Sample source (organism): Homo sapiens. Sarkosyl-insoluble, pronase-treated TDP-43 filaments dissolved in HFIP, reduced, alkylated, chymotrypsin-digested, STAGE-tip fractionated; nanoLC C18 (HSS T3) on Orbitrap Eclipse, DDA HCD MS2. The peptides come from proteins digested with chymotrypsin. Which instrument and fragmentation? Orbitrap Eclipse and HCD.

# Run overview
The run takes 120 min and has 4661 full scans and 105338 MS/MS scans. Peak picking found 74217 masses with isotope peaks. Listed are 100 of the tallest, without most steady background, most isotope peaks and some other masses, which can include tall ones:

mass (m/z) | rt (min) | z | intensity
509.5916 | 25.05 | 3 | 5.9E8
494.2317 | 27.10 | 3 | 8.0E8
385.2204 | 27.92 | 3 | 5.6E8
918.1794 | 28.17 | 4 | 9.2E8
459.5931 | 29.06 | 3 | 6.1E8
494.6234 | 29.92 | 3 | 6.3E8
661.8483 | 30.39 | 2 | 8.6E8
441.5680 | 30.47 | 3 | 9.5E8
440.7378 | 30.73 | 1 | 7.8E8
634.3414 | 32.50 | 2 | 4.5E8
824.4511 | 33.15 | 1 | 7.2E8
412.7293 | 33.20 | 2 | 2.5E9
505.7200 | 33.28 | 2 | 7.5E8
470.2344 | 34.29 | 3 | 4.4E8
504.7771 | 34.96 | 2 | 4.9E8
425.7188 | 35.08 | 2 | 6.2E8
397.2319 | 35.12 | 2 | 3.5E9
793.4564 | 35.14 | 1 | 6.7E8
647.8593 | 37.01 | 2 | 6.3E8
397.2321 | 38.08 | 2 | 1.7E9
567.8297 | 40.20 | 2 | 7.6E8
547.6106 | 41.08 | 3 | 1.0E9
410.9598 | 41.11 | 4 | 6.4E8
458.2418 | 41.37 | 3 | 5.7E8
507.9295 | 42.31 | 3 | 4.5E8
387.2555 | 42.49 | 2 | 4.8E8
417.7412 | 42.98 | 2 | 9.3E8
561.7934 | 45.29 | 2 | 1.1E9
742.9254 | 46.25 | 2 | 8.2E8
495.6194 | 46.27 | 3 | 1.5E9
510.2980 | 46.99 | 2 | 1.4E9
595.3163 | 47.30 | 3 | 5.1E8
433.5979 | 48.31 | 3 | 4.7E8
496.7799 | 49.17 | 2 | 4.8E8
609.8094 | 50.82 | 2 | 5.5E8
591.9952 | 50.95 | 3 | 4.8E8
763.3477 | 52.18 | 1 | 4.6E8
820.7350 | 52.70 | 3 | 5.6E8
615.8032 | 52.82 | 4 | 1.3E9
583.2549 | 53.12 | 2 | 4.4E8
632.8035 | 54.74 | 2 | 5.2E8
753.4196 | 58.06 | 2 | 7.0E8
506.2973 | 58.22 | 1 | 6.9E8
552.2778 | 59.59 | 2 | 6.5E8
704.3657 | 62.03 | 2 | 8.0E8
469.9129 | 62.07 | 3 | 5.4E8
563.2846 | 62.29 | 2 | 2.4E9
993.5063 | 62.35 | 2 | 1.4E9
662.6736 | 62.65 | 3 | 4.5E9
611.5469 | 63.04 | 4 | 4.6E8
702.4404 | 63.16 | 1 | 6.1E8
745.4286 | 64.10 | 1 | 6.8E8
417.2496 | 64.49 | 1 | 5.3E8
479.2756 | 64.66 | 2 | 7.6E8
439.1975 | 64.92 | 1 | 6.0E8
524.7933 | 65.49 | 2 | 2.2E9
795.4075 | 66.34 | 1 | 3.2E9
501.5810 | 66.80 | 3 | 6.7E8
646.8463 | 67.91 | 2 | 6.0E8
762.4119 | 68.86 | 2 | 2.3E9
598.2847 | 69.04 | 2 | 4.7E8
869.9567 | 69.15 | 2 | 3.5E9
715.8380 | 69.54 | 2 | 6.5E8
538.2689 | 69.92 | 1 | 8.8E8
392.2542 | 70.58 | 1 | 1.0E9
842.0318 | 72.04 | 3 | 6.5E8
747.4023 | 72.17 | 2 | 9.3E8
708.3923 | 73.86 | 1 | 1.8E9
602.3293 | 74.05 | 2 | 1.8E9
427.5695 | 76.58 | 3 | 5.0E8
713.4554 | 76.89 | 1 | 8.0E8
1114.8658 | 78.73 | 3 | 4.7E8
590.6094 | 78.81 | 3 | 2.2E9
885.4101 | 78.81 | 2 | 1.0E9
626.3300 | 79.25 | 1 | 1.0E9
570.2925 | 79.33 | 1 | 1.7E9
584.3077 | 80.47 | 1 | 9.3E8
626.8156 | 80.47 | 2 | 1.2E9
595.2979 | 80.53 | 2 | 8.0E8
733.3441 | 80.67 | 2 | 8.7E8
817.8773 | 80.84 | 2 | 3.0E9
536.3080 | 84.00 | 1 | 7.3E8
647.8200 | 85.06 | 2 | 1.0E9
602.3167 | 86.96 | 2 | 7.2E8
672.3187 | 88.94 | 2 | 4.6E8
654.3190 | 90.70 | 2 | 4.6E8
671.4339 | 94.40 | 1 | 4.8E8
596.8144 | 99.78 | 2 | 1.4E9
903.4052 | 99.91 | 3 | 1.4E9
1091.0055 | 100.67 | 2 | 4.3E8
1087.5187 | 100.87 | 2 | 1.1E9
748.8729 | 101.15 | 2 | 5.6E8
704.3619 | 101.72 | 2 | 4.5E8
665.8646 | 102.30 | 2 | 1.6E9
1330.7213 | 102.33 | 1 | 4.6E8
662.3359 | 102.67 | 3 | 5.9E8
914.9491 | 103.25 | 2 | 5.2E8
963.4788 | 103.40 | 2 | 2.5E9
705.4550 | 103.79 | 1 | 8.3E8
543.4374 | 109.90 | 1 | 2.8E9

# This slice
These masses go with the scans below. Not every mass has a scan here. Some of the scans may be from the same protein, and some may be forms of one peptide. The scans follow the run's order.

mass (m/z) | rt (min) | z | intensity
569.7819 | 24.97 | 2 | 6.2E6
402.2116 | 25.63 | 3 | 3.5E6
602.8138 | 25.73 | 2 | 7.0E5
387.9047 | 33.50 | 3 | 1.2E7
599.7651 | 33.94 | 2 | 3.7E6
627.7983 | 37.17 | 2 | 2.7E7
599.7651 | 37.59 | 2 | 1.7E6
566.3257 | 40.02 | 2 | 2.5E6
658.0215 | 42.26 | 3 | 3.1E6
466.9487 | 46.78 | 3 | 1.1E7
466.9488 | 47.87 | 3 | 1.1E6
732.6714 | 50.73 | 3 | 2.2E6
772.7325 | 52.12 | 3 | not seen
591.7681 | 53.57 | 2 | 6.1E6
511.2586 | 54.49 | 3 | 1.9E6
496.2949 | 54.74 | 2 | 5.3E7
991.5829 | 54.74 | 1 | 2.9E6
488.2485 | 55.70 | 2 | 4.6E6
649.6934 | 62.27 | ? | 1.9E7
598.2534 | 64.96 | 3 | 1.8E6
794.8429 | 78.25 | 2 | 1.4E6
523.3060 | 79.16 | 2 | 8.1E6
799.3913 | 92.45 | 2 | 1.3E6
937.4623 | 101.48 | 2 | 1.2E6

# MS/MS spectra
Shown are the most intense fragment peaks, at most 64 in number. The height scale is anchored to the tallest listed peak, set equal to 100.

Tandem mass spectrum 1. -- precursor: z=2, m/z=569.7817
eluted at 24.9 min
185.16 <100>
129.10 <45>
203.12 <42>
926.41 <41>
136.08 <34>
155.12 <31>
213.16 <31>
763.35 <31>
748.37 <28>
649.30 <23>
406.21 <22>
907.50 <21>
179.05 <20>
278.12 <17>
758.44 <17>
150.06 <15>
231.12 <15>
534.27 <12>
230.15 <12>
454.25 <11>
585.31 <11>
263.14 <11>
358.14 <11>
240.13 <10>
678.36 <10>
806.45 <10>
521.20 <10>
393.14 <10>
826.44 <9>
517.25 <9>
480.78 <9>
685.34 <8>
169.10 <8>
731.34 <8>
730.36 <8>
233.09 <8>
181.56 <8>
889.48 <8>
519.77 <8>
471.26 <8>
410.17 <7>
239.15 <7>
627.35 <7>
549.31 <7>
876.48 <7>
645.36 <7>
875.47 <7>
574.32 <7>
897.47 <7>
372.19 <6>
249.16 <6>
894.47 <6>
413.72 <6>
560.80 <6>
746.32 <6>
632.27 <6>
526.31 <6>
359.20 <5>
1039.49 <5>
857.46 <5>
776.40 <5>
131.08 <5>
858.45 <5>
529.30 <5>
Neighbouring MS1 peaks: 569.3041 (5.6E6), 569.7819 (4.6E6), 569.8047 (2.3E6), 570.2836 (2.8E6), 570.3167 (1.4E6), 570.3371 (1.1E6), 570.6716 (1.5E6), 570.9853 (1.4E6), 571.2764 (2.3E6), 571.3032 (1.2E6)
Plausible peptides:
  VIYNDQKVC[+57.0215] - 99%
From: Ubiquitin carboxyl-terminal hydrolase 5 (USP5, P45974)
Ion assignments: 185.16 a2; 926.41 y7; 136.08 immonium Y; 213.16 b2; 763.35 y6; 649.30 y5; 406.21 y3; 179.05 y1; 278.12 y2; 534.27 y4; 358.14 internal-NDQ; 521.20 internal-YNDQ; 393.14 internal-YND; 517.25 y4-17; 471.26 internal-DQKV; 372.19 internal-DQK; 746.32 y6-17; 632.27 y5-17; 1039.49 y8

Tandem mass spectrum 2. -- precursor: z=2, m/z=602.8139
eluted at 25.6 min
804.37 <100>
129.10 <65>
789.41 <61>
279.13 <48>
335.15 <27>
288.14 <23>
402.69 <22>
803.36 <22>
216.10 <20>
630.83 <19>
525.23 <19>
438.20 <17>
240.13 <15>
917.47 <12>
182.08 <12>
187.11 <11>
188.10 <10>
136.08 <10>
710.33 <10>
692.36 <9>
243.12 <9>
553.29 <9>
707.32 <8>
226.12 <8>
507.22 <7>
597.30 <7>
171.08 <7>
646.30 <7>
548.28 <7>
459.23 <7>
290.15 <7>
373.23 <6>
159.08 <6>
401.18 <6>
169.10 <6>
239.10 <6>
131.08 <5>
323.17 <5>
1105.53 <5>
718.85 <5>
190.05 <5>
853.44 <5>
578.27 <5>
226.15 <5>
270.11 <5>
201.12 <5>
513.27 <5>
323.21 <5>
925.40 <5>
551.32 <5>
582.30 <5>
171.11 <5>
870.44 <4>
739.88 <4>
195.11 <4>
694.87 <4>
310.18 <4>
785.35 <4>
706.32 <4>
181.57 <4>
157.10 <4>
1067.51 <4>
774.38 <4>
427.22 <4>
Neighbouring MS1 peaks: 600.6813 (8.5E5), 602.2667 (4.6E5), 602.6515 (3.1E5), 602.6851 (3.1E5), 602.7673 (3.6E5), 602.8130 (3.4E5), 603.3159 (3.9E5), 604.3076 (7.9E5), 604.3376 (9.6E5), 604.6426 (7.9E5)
Plausible peptides:
  ASEKPPKDLGY - 99%
From: Ubiquitin carboxyl-terminal hydrolase 5 (USP5, P45974)
Ion assignments: 789.41 y7; 182.08 y1; 136.08 immonium Y; 692.36 y6; 159.08 b2; 239.10 y2; 131.08 a2; 853.44 b8; 270.11 b3-18; 513.27 b5; 427.22 b8^2

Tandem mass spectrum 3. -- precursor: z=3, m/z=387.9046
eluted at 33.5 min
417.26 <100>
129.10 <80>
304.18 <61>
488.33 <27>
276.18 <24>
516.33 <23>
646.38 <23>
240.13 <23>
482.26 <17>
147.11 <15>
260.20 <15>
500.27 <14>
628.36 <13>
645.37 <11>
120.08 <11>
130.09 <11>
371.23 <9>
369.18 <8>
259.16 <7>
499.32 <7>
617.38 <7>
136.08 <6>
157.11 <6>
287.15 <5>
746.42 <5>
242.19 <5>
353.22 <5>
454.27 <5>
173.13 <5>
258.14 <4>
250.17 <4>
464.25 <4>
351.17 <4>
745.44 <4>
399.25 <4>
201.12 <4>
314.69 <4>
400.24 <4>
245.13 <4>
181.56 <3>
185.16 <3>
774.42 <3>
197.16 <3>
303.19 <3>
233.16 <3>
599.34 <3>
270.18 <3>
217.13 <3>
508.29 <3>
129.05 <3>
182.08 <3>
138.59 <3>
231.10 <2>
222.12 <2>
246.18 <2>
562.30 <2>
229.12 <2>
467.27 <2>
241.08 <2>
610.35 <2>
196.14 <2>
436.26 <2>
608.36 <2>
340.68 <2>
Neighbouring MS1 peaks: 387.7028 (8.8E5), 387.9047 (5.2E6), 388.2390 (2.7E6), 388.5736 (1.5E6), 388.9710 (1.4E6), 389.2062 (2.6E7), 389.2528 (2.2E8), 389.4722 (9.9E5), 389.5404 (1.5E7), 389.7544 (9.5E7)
Plausible peptides:
  RFLVEEKIK - 99%
From: Ubiquitin carboxyl-terminal hydrolase 5 (USP5, P45974)
Ion assignments: 417.26 b3; 129.10 y1-18; 304.18 b2; 488.33 a4; 276.18 a2; 516.33 b4; 646.38 y5; 240.13 internal-EK-18; 147.11 y1; 260.20 y2; 500.27 internal-EEKI; 628.36 y5-18; 645.37 b5; 120.08 immonium F; 130.09 y1-17; 371.23 internal-EKI; 499.32 y4-18; 617.38 a5; 287.15 b2-17; 746.42 a6; 242.19 y2-18; 353.22 internal-EKI-18; 258.14 internal-EK; 250.17 y4-18^2; 745.44 y6; 399.25 b3-18; 201.12 internal-VE-28; 314.69 y5-18^2; 400.24 b3-17; 774.42 b6; 229.12 internal-VE

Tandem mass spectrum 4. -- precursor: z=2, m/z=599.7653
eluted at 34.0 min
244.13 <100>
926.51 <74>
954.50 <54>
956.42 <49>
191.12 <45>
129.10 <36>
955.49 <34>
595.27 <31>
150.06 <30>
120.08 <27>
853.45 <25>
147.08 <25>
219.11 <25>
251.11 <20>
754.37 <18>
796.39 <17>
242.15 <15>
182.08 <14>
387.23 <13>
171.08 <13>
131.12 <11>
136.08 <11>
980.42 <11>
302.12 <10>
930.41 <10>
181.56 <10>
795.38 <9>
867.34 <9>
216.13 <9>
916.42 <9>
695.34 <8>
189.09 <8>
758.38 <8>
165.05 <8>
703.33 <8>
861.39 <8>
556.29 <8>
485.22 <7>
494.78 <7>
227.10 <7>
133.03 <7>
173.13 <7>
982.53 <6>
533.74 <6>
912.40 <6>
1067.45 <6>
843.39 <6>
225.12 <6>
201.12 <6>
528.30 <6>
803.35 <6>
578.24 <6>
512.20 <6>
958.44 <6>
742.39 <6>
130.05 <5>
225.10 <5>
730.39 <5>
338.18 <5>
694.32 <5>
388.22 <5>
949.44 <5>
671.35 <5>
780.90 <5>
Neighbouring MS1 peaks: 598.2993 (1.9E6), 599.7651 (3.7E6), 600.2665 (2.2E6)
Plausible peptides:
  AFISHM[+15.9949]GTSTM - 99%
From: Ubiquitin carboxyl-terminal hydrolase 5 (USP5, P45974) (or a close relative)
Ion assignments: 191.12 a2; 150.06 y1; 120.08 immonium F; 219.11 b2; 251.11 y2; 980.42 y9; 930.41 b9-18; 867.34 y8; 916.42 y9-64; 703.33 b6; 861.39 b8; 556.29 b5; 485.22 internal-ISHM[+15.9949]; 843.39 b8-18; 528.30 a5; 338.18 internal-ISH

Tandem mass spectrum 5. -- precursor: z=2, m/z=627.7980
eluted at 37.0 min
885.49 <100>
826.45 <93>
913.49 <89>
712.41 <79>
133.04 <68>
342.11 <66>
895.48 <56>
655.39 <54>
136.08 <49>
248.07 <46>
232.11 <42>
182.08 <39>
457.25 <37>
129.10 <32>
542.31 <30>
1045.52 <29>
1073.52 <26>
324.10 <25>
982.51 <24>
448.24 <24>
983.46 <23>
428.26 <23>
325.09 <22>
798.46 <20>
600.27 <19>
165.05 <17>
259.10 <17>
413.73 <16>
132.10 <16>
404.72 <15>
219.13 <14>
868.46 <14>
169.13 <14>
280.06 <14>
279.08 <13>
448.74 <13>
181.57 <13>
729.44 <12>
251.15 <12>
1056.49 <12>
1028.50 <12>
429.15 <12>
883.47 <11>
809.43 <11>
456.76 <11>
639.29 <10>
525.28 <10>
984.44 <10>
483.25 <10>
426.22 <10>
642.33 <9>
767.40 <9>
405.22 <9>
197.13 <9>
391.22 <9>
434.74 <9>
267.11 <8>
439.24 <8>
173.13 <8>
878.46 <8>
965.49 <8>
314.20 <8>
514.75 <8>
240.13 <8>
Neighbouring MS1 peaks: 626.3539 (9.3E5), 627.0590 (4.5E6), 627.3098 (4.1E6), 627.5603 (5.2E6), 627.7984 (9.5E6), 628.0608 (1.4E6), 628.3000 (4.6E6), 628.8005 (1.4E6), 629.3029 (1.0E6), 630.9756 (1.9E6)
Plausible peptides:
  TGIRNLGNSC[+57.0215]Y - 99%
From: Ubiquitin carboxyl-terminal hydrolase 5 (USP5, P45974)
Ion assignments: 885.49 a9; 826.45 b8; 913.49 b9; 712.41 b7; 133.04 immonium C(cam); 342.11 y2; 895.48 b9-18; 655.39 b6; 136.08 immonium Y; 248.07 internal-SC[+57.0215]; 182.08 y1; 457.25 b9^2; 542.31 b5; 1045.52 a10; 1073.52 b10; 324.10 y2-18; 448.24 b9-18^2; 428.26 b4; 798.46 a8; 259.10 internal-GNS; 413.73 b8^2; 404.72 b8-18^2; 448.74 b9-17^2; 1056.49 b10-17; 429.15 y3; 809.43 b8-17; 525.28 b5-17; 405.22 b8-17^2

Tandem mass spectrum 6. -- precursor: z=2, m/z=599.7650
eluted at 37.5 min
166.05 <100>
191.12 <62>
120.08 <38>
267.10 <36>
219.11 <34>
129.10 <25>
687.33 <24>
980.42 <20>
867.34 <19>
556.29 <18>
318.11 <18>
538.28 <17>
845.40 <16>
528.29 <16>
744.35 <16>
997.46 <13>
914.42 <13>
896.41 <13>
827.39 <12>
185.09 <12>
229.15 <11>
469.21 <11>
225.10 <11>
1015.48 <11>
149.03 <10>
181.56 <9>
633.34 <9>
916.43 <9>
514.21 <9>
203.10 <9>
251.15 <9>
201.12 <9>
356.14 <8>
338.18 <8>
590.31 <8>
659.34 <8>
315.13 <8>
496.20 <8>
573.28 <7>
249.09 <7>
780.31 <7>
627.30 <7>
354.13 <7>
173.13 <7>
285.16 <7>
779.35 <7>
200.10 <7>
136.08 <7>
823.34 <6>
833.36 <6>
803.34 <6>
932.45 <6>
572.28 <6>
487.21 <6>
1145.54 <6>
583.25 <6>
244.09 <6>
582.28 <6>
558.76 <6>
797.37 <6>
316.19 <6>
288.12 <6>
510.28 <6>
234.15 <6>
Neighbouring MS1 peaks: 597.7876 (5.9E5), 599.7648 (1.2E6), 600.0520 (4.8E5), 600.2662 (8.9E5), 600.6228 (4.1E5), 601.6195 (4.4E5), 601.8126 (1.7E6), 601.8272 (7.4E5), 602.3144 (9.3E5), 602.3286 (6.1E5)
The same precursor as scan 4, but 4 min later. A modification may sit on another residue here, which would move the fragments between the two sites. Recurring here: that scan's b2, b5, y8 and y9.
Plausible peptides:
  AFISHMGTSTM[+15.9949] - 99%
From: Ubiquitin carboxyl-terminal hydrolase 5 (USP5, P45974) (or a close relative)
Ion assignments: 166.05 y1; 191.12 a2; 120.08 immonium F; 267.10 y2; 219.11 b2; 687.33 b6; 980.42 y9; 867.34 y8; 556.29 b5; 538.28 b5-18; 845.40 b8; 528.29 a5; 744.35 b7; 914.42 b9-18; 827.39 b8-18; 225.10 internal-SH; 1015.48 b10-18; 916.43 y9-64; 203.10 y2-64; 201.12 internal-IS; 356.14 internal-SHM; 338.18 internal-ISH; 659.34 a6; 249.09 y2-18; 780.31 y7; 354.13 y3; 173.13 internal-IS-28; 803.34 y8-64

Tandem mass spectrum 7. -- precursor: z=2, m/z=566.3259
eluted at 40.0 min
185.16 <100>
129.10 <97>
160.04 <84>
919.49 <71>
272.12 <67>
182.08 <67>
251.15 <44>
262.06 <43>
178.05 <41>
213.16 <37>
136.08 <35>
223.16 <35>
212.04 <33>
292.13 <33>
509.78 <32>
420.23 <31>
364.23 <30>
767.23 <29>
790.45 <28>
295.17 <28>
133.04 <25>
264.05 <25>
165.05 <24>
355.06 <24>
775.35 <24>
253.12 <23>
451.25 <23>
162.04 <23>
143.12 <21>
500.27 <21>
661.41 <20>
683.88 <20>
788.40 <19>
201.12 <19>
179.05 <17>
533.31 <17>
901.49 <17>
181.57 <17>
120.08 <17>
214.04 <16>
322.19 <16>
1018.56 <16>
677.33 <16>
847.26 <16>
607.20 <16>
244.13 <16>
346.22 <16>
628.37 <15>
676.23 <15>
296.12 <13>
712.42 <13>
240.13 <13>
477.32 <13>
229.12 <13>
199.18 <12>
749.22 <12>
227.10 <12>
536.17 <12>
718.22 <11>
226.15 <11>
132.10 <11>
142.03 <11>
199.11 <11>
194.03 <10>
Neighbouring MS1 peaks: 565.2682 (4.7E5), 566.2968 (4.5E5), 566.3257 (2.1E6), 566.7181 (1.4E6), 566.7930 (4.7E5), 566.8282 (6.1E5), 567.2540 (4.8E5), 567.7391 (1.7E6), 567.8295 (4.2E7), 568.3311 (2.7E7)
Plausible peptides:
  LVEEKIKC[+57.0215]L - 99%
From: Ubiquitin carboxyl-terminal hydrolase 5 (USP5, P45974)
Ion assignments: 185.16 a2; 919.49 y7; 213.16 b2; 292.13 y2; 509.78 y8^2; 420.23 y3; 790.45 y6; 133.04 immonium C(cam); 451.25 y7-18^2; 500.27 internal-EEKI; 661.41 y5; 533.31 y4; 901.49 y7-18; 1018.56 y8; 712.42 b6; 132.10 y1

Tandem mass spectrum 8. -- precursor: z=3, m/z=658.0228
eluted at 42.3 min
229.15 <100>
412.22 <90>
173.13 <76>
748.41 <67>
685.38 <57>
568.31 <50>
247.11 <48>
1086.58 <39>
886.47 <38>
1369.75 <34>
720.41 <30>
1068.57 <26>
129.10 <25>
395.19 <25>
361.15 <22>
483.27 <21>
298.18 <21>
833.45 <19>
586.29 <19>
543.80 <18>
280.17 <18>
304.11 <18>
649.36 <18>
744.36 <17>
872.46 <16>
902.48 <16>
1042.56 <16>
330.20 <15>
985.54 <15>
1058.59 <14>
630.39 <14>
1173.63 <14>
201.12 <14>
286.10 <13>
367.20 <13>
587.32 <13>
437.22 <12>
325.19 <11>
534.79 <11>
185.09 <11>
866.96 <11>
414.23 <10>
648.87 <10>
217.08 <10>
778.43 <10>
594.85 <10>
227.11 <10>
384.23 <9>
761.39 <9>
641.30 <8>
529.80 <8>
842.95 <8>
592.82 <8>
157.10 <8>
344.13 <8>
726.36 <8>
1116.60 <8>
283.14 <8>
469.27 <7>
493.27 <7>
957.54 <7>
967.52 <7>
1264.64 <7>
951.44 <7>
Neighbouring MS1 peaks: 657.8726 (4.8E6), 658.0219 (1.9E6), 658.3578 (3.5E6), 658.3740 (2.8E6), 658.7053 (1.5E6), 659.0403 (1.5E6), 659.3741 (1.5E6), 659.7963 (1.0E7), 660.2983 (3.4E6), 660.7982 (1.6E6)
Plausible peptides:
  SISESVPVGPKVRDGPGKY - 90%
From: Ubiquitin carboxyl-terminal hydrolase 5 (USP5, P45974)
Ion assignments: 173.13 a2; 685.38 y13^2; 886.47 y17^2; 1369.75 y13; 304.11 internal-SES; 1173.63 y11; 201.12 b2; 286.10 internal-SES-18; 367.20 y3; 587.32 y11^2; 778.43 y15^2; 842.95 y16^2; 1116.60 y10

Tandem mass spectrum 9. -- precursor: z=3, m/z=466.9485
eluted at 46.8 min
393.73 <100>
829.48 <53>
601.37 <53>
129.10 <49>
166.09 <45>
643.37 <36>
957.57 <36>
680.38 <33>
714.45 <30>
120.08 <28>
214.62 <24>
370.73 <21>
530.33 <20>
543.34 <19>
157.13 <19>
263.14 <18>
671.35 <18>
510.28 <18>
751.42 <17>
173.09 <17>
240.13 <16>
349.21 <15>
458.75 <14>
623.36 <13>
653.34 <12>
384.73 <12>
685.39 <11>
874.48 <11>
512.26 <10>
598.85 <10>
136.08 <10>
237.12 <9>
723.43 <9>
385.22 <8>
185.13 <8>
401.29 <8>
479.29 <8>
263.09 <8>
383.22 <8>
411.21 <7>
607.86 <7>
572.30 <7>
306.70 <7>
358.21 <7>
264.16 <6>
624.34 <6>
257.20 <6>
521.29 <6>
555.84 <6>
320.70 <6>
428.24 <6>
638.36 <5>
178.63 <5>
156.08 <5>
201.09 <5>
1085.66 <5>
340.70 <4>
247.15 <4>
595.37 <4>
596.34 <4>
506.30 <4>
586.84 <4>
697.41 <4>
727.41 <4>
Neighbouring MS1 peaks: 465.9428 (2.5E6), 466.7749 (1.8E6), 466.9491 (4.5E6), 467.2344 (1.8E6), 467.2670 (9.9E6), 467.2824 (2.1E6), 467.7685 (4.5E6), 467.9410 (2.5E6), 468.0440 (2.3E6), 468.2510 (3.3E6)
Plausible peptides:
  LAEKKDIAERLL - 99%
From: Uncharacterized protein KIAA0513 (KIAA0513, O60268)
Ion assignments: 829.48 y7; 601.37 y5; 643.37 y11^2; 957.57 y8; 714.45 y6; 530.33 y4; 543.34 y9^2; 157.13 a2; 685.39 b6; 598.85 y10-18^2; 185.13 b2; 401.29 y3; 479.29 y8^2; 607.86 y10^2; 1085.66 y9

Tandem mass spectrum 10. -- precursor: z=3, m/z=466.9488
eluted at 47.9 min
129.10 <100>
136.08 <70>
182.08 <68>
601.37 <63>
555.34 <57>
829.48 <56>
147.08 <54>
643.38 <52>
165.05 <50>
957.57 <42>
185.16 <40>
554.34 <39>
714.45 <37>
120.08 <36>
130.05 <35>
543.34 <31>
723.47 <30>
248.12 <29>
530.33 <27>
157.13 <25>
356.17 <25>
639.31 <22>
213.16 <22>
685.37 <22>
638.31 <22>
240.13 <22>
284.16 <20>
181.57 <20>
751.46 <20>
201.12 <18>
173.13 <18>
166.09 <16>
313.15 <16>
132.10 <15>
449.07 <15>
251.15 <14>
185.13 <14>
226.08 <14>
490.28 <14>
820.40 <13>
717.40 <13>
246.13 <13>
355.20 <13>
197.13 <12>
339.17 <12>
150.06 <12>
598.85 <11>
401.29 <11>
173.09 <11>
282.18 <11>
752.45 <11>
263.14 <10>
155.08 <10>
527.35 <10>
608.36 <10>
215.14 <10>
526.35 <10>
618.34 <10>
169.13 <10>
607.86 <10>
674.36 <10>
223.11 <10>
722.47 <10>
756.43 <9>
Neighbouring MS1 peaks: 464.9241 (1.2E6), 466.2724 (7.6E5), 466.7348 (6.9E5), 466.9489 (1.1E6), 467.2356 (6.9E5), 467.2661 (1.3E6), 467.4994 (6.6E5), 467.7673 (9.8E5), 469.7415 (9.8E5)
Same precursor as scan 9. Shared peaks include that scan's y4, y5, y6, y7, y8, y9^2, y10^2 and y11^2.
Plausible peptides:
  LAEKKDIAERLL - 99%
From: Uncharacterized protein KIAA0513 (KIAA0513, O60268)
Ion assignments: 601.37 y5; 829.48 y7; 643.38 y11^2; 957.57 y8; 714.45 y6; 543.34 y9^2; 530.33 y4; 157.13 a2; 132.10 y1; 185.13 b2; 598.85 y10-18^2; 401.29 y3; 608.36 y10^2 iso1; 607.86 y10^2

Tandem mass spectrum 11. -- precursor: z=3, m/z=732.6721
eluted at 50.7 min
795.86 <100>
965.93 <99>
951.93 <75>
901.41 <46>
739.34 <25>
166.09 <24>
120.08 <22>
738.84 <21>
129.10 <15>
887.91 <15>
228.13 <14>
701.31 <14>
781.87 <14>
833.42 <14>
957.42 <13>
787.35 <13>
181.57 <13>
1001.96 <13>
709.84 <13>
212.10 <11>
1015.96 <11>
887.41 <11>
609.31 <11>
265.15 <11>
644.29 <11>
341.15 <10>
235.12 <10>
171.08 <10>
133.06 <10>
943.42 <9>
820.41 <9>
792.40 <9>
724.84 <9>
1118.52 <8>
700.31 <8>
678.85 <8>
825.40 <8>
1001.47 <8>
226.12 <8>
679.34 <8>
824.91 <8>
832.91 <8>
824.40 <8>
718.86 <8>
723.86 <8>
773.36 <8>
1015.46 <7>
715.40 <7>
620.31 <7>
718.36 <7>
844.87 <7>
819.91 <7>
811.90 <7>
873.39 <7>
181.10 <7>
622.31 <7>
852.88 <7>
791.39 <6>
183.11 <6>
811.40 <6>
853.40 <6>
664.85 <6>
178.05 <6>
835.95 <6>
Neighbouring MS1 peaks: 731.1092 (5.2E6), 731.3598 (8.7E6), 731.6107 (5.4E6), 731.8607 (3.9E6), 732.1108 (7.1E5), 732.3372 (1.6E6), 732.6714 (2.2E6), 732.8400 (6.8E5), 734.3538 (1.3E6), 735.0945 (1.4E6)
Plausible peptides:
  INMVERNC[+57.0215]RSSENPNEVF with an M+1 precursor - 90%
From: Ubiquitin carboxyl-terminal hydrolase 5 (USP5, P45974)
Ion assignments: 795.86 b13^2; 965.93 b16^2; 901.41 b15^2; 739.34 b12^2 iso1; 166.09 y1; 120.08 immonium F; 738.84 b12^2; 228.13 b2; 787.35 b13-17^2; 212.10 internal-NP; 1015.96 b17^2 iso1; 265.15 y2; 341.15 internal-ENP; 1015.46 b17^2

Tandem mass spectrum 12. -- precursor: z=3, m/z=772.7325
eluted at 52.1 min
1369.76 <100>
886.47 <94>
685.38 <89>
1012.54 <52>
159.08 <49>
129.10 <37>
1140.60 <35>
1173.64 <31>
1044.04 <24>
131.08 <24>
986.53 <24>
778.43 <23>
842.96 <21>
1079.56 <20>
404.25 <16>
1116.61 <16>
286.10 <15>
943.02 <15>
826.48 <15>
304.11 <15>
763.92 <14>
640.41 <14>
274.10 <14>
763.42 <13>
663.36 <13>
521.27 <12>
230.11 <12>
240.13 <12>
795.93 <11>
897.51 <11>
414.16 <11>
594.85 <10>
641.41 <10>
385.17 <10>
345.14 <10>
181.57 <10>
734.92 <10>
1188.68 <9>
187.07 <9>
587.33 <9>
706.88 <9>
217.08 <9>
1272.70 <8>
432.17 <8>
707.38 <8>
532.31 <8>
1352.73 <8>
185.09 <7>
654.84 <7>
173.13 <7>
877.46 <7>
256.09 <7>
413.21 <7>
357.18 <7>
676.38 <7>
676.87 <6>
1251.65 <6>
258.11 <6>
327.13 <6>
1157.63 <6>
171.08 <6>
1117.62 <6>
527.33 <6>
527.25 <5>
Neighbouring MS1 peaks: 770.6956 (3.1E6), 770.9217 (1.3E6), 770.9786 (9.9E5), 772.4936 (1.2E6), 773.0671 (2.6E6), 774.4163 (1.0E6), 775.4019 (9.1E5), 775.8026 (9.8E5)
Compared with scan 8, this peptide measures about 344.13 Da heavier. Shared peaks include scan 8's y10, y11, y11^2, y13, y13^2, y15^2, y16^2 and y17^2.
Plausible peptides:
  SAADSISESVPVGPKVRDGPGKY - 99%
From: Ubiquitin carboxyl-terminal hydrolase 5 (USP5, P45974)
Ion assignments: 1369.76 y13; 886.47 y17^2; 685.38 y13^2; 159.08 b2; 1173.64 y11; 1044.04 y20^2; 131.08 a2; 986.53 y19^2; 778.43 y15^2; 842.96 y16^2; 1079.56 y21^2; 1116.61 y10; 286.10 internal-SES-18; 943.02 y18^2; 304.11 internal-SES; 274.10 internal-ADS; 521.27 y5; 230.11 b3; 414.16 b5-18; 345.14 b4; 734.92 y14^2; 187.07 internal-AD; 587.33 y11^2; 217.08 internal-SE; 1272.70 y12; 432.17 b5; 1352.73 y13-17; 877.46 y17-18^2; 256.09 internal-ADS-18; 413.21 internal-ESVP; 676.38 y13-18^2; 676.87 y13-17^2; 258.11 internal-AAD; 327.13 b4-18; 527.25 b6-18

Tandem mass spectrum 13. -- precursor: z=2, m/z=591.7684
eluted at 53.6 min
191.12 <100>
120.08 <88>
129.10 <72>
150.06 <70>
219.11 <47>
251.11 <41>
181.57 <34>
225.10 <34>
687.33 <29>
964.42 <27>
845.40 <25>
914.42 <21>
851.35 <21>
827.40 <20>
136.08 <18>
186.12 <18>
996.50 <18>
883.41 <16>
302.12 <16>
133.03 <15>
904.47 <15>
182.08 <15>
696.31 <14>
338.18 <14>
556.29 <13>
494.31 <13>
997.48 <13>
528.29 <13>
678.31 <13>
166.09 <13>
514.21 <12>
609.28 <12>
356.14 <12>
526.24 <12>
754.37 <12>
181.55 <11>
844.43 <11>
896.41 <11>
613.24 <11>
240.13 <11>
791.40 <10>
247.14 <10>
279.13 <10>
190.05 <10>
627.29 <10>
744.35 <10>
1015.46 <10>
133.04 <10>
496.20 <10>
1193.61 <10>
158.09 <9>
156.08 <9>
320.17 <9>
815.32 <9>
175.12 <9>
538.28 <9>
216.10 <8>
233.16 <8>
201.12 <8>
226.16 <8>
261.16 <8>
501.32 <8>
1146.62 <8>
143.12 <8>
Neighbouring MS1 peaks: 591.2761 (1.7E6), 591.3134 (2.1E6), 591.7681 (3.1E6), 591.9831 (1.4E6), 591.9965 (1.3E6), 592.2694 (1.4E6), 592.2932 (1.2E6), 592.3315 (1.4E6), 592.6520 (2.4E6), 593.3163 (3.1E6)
Against scan 6, this peptide measures about 15.99 Da lighter. Recurring here: scan 6's b2, b5, b6, b7 and b8. Moved by the same mass: that scan's y1 to 150.06, y2 to 251.11, y8 to 851.35, y9 to 964.42.
Plausible peptides:
  AFISHMGTSTM - 99%
From: Ubiquitin carboxyl-terminal hydrolase 5 (USP5, P45974) (or a close relative)
Ion assignments: 191.12 a2; 120.08 immonium F; 150.06 y1; 219.11 b2; 251.11 y2; 225.10 internal-SH; 687.33 b6; 964.42 y9; 845.40 b8; 914.42 b9-18; 851.35 y8; 338.18 internal-ISH; 556.29 b5; 528.29 a5; 356.14 internal-SHM; 744.35 b7; 1015.46 b10-18; 320.17 internal-ISH-18; 538.28 b5-18; 233.16 internal-FI-28; 201.12 internal-IS; 261.16 internal-FI

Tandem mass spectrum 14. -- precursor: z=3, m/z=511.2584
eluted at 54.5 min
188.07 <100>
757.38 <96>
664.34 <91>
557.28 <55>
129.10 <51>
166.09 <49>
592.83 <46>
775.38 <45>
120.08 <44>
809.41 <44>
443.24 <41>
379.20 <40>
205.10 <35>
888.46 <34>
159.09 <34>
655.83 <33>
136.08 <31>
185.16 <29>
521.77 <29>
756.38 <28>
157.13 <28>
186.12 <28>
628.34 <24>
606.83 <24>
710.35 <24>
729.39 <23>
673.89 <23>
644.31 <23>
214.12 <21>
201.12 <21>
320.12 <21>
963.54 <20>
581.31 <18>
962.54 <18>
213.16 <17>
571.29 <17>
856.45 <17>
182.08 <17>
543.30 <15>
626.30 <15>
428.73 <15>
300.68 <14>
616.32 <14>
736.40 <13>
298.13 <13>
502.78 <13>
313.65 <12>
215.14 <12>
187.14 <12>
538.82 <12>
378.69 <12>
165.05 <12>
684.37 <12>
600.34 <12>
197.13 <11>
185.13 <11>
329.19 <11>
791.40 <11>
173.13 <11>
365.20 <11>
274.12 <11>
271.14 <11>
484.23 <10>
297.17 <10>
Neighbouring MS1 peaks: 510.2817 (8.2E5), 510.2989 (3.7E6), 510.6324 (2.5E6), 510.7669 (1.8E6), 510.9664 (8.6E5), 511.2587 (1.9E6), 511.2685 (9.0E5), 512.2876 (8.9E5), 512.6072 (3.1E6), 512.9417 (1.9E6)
Plausible peptides:
  RATNNSLERAVDW - 99%
From: Ubiquitin carboxyl-terminal hydrolase 5 (USP5, P45974)
Ion assignments: 664.34 b12^2; 557.28 b5; 775.38 y6; 443.24 b4; 379.20 b7^2; 205.10 y1; 888.46 y7; 159.09 immonium W; 655.83 b12-17^2; 521.77 b9^2; 606.83 b11^2; 644.31 b6; 320.12 y2; 626.30 b6-18; 616.32 a6; 313.65 b6-18^2; 329.19 b3

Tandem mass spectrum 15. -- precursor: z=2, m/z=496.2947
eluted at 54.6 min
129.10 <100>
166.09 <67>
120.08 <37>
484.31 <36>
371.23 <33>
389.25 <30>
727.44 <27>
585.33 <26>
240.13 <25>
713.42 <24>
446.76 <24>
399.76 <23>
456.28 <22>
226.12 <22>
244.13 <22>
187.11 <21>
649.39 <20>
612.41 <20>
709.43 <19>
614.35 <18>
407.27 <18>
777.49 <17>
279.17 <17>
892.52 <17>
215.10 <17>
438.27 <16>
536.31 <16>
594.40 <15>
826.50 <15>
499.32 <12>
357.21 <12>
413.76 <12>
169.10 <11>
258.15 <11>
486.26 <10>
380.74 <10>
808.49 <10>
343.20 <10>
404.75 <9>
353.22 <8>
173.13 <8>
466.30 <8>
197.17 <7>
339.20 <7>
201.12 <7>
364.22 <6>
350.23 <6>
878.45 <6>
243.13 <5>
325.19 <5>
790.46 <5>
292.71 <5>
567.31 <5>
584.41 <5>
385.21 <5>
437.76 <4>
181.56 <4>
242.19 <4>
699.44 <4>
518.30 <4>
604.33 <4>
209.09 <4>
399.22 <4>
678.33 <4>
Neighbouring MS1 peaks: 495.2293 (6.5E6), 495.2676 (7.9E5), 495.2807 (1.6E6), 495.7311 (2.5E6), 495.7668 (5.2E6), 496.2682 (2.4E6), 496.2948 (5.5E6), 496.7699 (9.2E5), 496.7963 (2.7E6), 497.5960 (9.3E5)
Plausible peptides:
  VDKLEKIF - 99%
From: Ubiquitin carboxyl-terminal hydrolase 5 (USP5, P45974)
Ion assignments: 166.09 y1; 120.08 immonium F; 484.31 internal-LEKI; 371.23 internal-KLE; 389.25 y6^2; 585.33 b5; 240.13 internal-EK-18; 713.42 b6; 446.76 y7^2; 456.28 b4; 244.13 internal-DK; 187.11 a2; 649.39 y5; 407.27 y3; 777.49 y6; 279.17 y2; 892.52 y7; 215.10 b2; 438.27 b4-18; 536.31 y4; 826.50 b7; 499.32 internal-KLEK; 357.21 b6^2; 413.76 b7^2; 258.15 internal-EK; 486.26 internal-DKLE; 380.74 y6-17^2; 808.49 b7-18; 343.20 b3; 404.75 b7-18^2; 353.22 internal-KLE-18; 243.13 internal-LE; 325.19 b3-18; 567.31 b5-18; 437.76 y7-18^2; 242.19 internal-KL; 518.30 y4-18

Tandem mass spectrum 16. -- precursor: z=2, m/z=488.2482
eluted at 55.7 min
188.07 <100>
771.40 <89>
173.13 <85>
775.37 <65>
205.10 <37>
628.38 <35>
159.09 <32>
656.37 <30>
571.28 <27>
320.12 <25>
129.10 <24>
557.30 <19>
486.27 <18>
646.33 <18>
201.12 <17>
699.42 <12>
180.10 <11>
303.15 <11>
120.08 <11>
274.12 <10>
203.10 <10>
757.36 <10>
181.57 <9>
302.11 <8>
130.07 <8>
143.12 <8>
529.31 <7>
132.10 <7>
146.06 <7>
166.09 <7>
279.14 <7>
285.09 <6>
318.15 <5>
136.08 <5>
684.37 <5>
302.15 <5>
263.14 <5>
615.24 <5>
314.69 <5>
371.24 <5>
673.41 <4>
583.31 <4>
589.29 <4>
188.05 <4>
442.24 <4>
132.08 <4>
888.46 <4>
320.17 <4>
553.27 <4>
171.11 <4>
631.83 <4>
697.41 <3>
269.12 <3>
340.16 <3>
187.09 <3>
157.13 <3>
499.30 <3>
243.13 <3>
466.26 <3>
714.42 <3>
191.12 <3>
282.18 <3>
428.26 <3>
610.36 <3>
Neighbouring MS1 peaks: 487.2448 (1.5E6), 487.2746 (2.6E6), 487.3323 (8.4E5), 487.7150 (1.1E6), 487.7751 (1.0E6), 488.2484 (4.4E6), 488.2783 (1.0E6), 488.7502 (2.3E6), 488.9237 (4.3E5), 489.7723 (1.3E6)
Against scan 14, this peptide measures about 556.27 Da lighter. Shared peaks include scan 14's y1, y2, y6 and y7.
Plausible peptides:
  SLERAVDW - 99%
From: Ubiquitin carboxyl-terminal hydrolase 5 (USP5, P45974)
Ion assignments: 771.40 b7; 173.13 a2; 775.37 y6; 205.10 y1; 628.38 a6; 159.09 immonium W; 656.37 b6; 320.12 y2; 557.30 b5; 486.27 b4; 646.33 y5; 201.12 b2; 757.36 y6-18; 302.11 y2-18; 143.12 internal-AV-28; 529.31 a5; 442.24 internal-RAVD; 888.46 y7; 171.11 internal-AV; 187.09 y1-18; 243.13 internal-LE

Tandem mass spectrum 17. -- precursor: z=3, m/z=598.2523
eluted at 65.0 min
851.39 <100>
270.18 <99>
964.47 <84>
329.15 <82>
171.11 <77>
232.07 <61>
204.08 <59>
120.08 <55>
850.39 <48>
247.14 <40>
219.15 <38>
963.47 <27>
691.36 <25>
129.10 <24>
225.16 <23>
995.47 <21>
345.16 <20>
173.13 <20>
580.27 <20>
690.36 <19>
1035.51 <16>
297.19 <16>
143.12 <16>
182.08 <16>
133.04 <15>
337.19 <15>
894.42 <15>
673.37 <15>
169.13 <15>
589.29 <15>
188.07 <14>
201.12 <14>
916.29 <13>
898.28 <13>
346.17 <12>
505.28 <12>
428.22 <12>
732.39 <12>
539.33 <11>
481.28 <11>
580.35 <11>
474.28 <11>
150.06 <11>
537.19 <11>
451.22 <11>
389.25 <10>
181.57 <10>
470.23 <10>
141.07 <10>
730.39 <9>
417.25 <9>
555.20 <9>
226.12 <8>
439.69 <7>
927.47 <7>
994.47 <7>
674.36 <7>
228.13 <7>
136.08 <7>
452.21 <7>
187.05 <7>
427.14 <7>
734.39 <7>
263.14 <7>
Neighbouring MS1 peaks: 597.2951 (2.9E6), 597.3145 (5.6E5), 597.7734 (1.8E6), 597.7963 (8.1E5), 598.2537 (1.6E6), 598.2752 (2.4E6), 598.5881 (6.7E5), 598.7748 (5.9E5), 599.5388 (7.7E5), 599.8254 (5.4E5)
Plausible peptides:
  EC[+57.0215]HQMDDFGPAKNLM - 90%
From: Uncharacterized protein KIAA0513 (KIAA0513, O60268)
Ion assignments: 120.08 immonium F; 133.04 immonium C(cam); 337.19 y6^2; 673.37 y6; 916.29 b7; 898.28 b7-18; 505.28 y4; 150.06 y1; 537.19 b4-18; 730.39 y7; 555.20 b4; 427.14 b3; 263.14 y2

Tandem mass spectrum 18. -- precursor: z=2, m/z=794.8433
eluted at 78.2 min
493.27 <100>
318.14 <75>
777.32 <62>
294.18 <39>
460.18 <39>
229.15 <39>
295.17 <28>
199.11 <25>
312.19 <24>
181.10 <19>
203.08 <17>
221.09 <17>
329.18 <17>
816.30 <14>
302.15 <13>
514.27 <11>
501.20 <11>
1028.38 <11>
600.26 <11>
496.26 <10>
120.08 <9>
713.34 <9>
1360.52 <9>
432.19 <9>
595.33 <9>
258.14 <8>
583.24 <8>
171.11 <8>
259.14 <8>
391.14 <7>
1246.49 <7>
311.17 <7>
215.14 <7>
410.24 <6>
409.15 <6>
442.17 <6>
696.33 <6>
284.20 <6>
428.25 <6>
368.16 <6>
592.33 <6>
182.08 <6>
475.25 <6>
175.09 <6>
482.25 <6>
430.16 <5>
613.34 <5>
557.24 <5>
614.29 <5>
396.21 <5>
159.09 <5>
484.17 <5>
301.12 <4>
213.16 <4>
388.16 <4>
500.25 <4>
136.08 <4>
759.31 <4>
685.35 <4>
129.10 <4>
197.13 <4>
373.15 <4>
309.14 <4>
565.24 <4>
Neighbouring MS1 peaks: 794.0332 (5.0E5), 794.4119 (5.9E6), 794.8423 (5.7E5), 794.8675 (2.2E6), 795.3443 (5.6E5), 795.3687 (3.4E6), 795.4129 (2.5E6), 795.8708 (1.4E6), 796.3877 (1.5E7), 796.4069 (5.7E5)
Plausible peptides:
  VMSHMDDPDFANPL - 90%
From: Ubiquitin carboxyl-terminal hydrolase 5 (USP5, P45974)
Ion assignments: 318.14 b3; 229.15 y2; 816.30 b7; 1028.38 b9; 120.08 immonium F; 1360.52 b12; 1246.49 b11

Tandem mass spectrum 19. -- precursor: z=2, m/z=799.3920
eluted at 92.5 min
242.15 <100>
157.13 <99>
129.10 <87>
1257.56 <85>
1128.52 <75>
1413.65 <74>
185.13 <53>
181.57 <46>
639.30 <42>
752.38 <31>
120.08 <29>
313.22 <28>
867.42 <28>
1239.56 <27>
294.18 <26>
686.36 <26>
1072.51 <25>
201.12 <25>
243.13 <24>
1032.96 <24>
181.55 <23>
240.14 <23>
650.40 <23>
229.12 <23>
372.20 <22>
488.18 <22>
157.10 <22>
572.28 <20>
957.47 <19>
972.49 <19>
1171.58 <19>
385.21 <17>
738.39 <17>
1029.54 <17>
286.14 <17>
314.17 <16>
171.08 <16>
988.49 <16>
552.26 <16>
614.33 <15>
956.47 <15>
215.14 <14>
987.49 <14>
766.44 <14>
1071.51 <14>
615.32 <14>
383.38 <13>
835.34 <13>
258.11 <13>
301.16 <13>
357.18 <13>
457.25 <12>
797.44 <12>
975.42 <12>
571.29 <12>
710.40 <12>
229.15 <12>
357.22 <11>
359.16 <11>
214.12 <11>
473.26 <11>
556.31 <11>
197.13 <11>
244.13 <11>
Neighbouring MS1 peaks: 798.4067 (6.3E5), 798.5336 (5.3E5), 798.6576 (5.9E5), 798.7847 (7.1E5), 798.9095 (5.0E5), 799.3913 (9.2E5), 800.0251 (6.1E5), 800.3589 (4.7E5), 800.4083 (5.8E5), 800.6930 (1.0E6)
Plausible peptides:
  AIGVEGGFDLSEEKF - 99%
From: Ubiquitin carboxyl-terminal hydrolase 5 (USP5, P45974)
Ion assignments: 242.15 b3; 157.13 a2; 129.10 internal-GV-28; 1257.56 y11; 1128.52 y10; 1413.65 y13; 185.13 b2; 639.30 y5; 752.38 y6; 120.08 immonium F; 867.42 y7; 1239.56 y11-18; 294.18 y2; 201.12 internal-LS; 229.12 internal-VE; 157.10 internal-GV; 286.14 internal-GVE; 552.26 y4; 1071.51 y9

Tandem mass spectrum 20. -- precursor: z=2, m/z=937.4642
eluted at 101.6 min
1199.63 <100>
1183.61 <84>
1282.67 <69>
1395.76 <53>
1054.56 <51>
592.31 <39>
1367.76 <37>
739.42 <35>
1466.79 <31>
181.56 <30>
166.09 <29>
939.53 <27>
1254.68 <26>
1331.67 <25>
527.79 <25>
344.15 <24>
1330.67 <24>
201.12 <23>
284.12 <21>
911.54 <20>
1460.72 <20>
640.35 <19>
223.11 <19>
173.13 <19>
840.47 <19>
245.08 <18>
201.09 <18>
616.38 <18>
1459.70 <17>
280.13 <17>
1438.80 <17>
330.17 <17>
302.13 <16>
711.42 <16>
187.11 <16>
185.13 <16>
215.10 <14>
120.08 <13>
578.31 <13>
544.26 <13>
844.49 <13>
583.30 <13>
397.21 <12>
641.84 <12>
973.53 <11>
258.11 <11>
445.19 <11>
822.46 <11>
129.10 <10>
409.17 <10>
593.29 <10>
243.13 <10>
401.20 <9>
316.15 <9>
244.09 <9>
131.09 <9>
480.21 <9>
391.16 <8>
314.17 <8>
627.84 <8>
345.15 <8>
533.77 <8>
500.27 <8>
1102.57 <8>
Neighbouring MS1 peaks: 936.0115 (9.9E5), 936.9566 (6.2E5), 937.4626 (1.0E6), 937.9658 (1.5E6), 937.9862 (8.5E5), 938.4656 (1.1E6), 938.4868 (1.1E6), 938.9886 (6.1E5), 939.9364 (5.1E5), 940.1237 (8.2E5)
Plausible peptides:
  DVSIEMPEELDISQLR - 99%
From: Ubiquitin carboxyl-terminal hydrolase 5 (USP5, P45974)
Ion assignments: 1199.63 y10; 1331.67 y11 iso1; 1330.67 y11; 284.12 b3-18; 1460.72 y12 iso1; 616.38 y5; 1459.70 y12; 330.17 internal-SIE; 302.13 b3; 187.11 a2; 215.10 b2; 544.26 b5; 844.49 y7; 397.21 b4-18; 973.53 y8; 316.15 internal-DIS; 1102.57 y9

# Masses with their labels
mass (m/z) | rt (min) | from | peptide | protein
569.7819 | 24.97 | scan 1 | VIYNDQKVC[+57.0215] | USP5
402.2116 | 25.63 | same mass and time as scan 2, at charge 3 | ASEKPPKDLGY | USP5
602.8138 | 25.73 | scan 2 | ASEKPPKDLGY | USP5
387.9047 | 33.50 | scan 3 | RFLVEEKIK | USP5
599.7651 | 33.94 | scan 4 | AFISHM[+15.9949]GTSTM | USP5 (or a close relative)
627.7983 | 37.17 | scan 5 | TGIRNLGNSC[+57.0215]Y | USP5
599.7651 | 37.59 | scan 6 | AFISHMGTSTM[+15.9949] | USP5 (or a close relative)
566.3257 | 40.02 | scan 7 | LVEEKIKC[+57.0215]L | USP5
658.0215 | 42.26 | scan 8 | SISESVPVGPKVRDGPGKY | USP5
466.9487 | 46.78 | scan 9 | LAEKKDIAERLL | KIAA0513
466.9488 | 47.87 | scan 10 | LAEKKDIAERLL | KIAA0513
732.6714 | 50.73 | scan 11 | INMVERNC[+57.0215]RSSENPNEVF with an M+1 precursor | USP5
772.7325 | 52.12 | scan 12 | SAADSISESVPVGPKVRDGPGKY | USP5
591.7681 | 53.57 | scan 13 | AFISHMGTSTM | USP5 (or a close relative)
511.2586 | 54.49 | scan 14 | RATNNSLERAVDW | USP5
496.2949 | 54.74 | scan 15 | VDKLEKIF | USP5
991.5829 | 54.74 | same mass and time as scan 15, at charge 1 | VDKLEKIF | USP5
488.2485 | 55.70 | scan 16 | SLERAVDW | USP5
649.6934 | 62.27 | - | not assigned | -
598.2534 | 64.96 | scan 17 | EC[+57.0215]HQMDDFGPAKNLM | KIAA0513
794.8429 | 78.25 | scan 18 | VMSHMDDPDFANPL | USP5
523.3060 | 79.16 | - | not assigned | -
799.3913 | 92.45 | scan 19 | AIGVEGGFDLSEEKF | USP5
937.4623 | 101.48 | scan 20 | DVSIEMPEELDISQLR | USP5

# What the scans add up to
- Scans 1, 2, 3, 4, 5, 6, 7, 8, 11, 12, 13, 14, 15, 16, 18, 19 and 20: 15 peptides of Ubiquitin carboxyl-terminal hydrolase 5 (USP5, P45974). These scans cover residues 100-114, 326-336, 355-362, 444-472, 588-603, 692-705, 746-758, 779-801, 805-815 and 830-849 of its 858 residues. 1 of the peptides could also come from a close relative.
- Scans 9, 10 and 17: 2 peptides of Uncharacterized protein KIAA0513 (KIAA0513, O60268). These scans cover residues 168-182 and 220-231 of its 411 residues.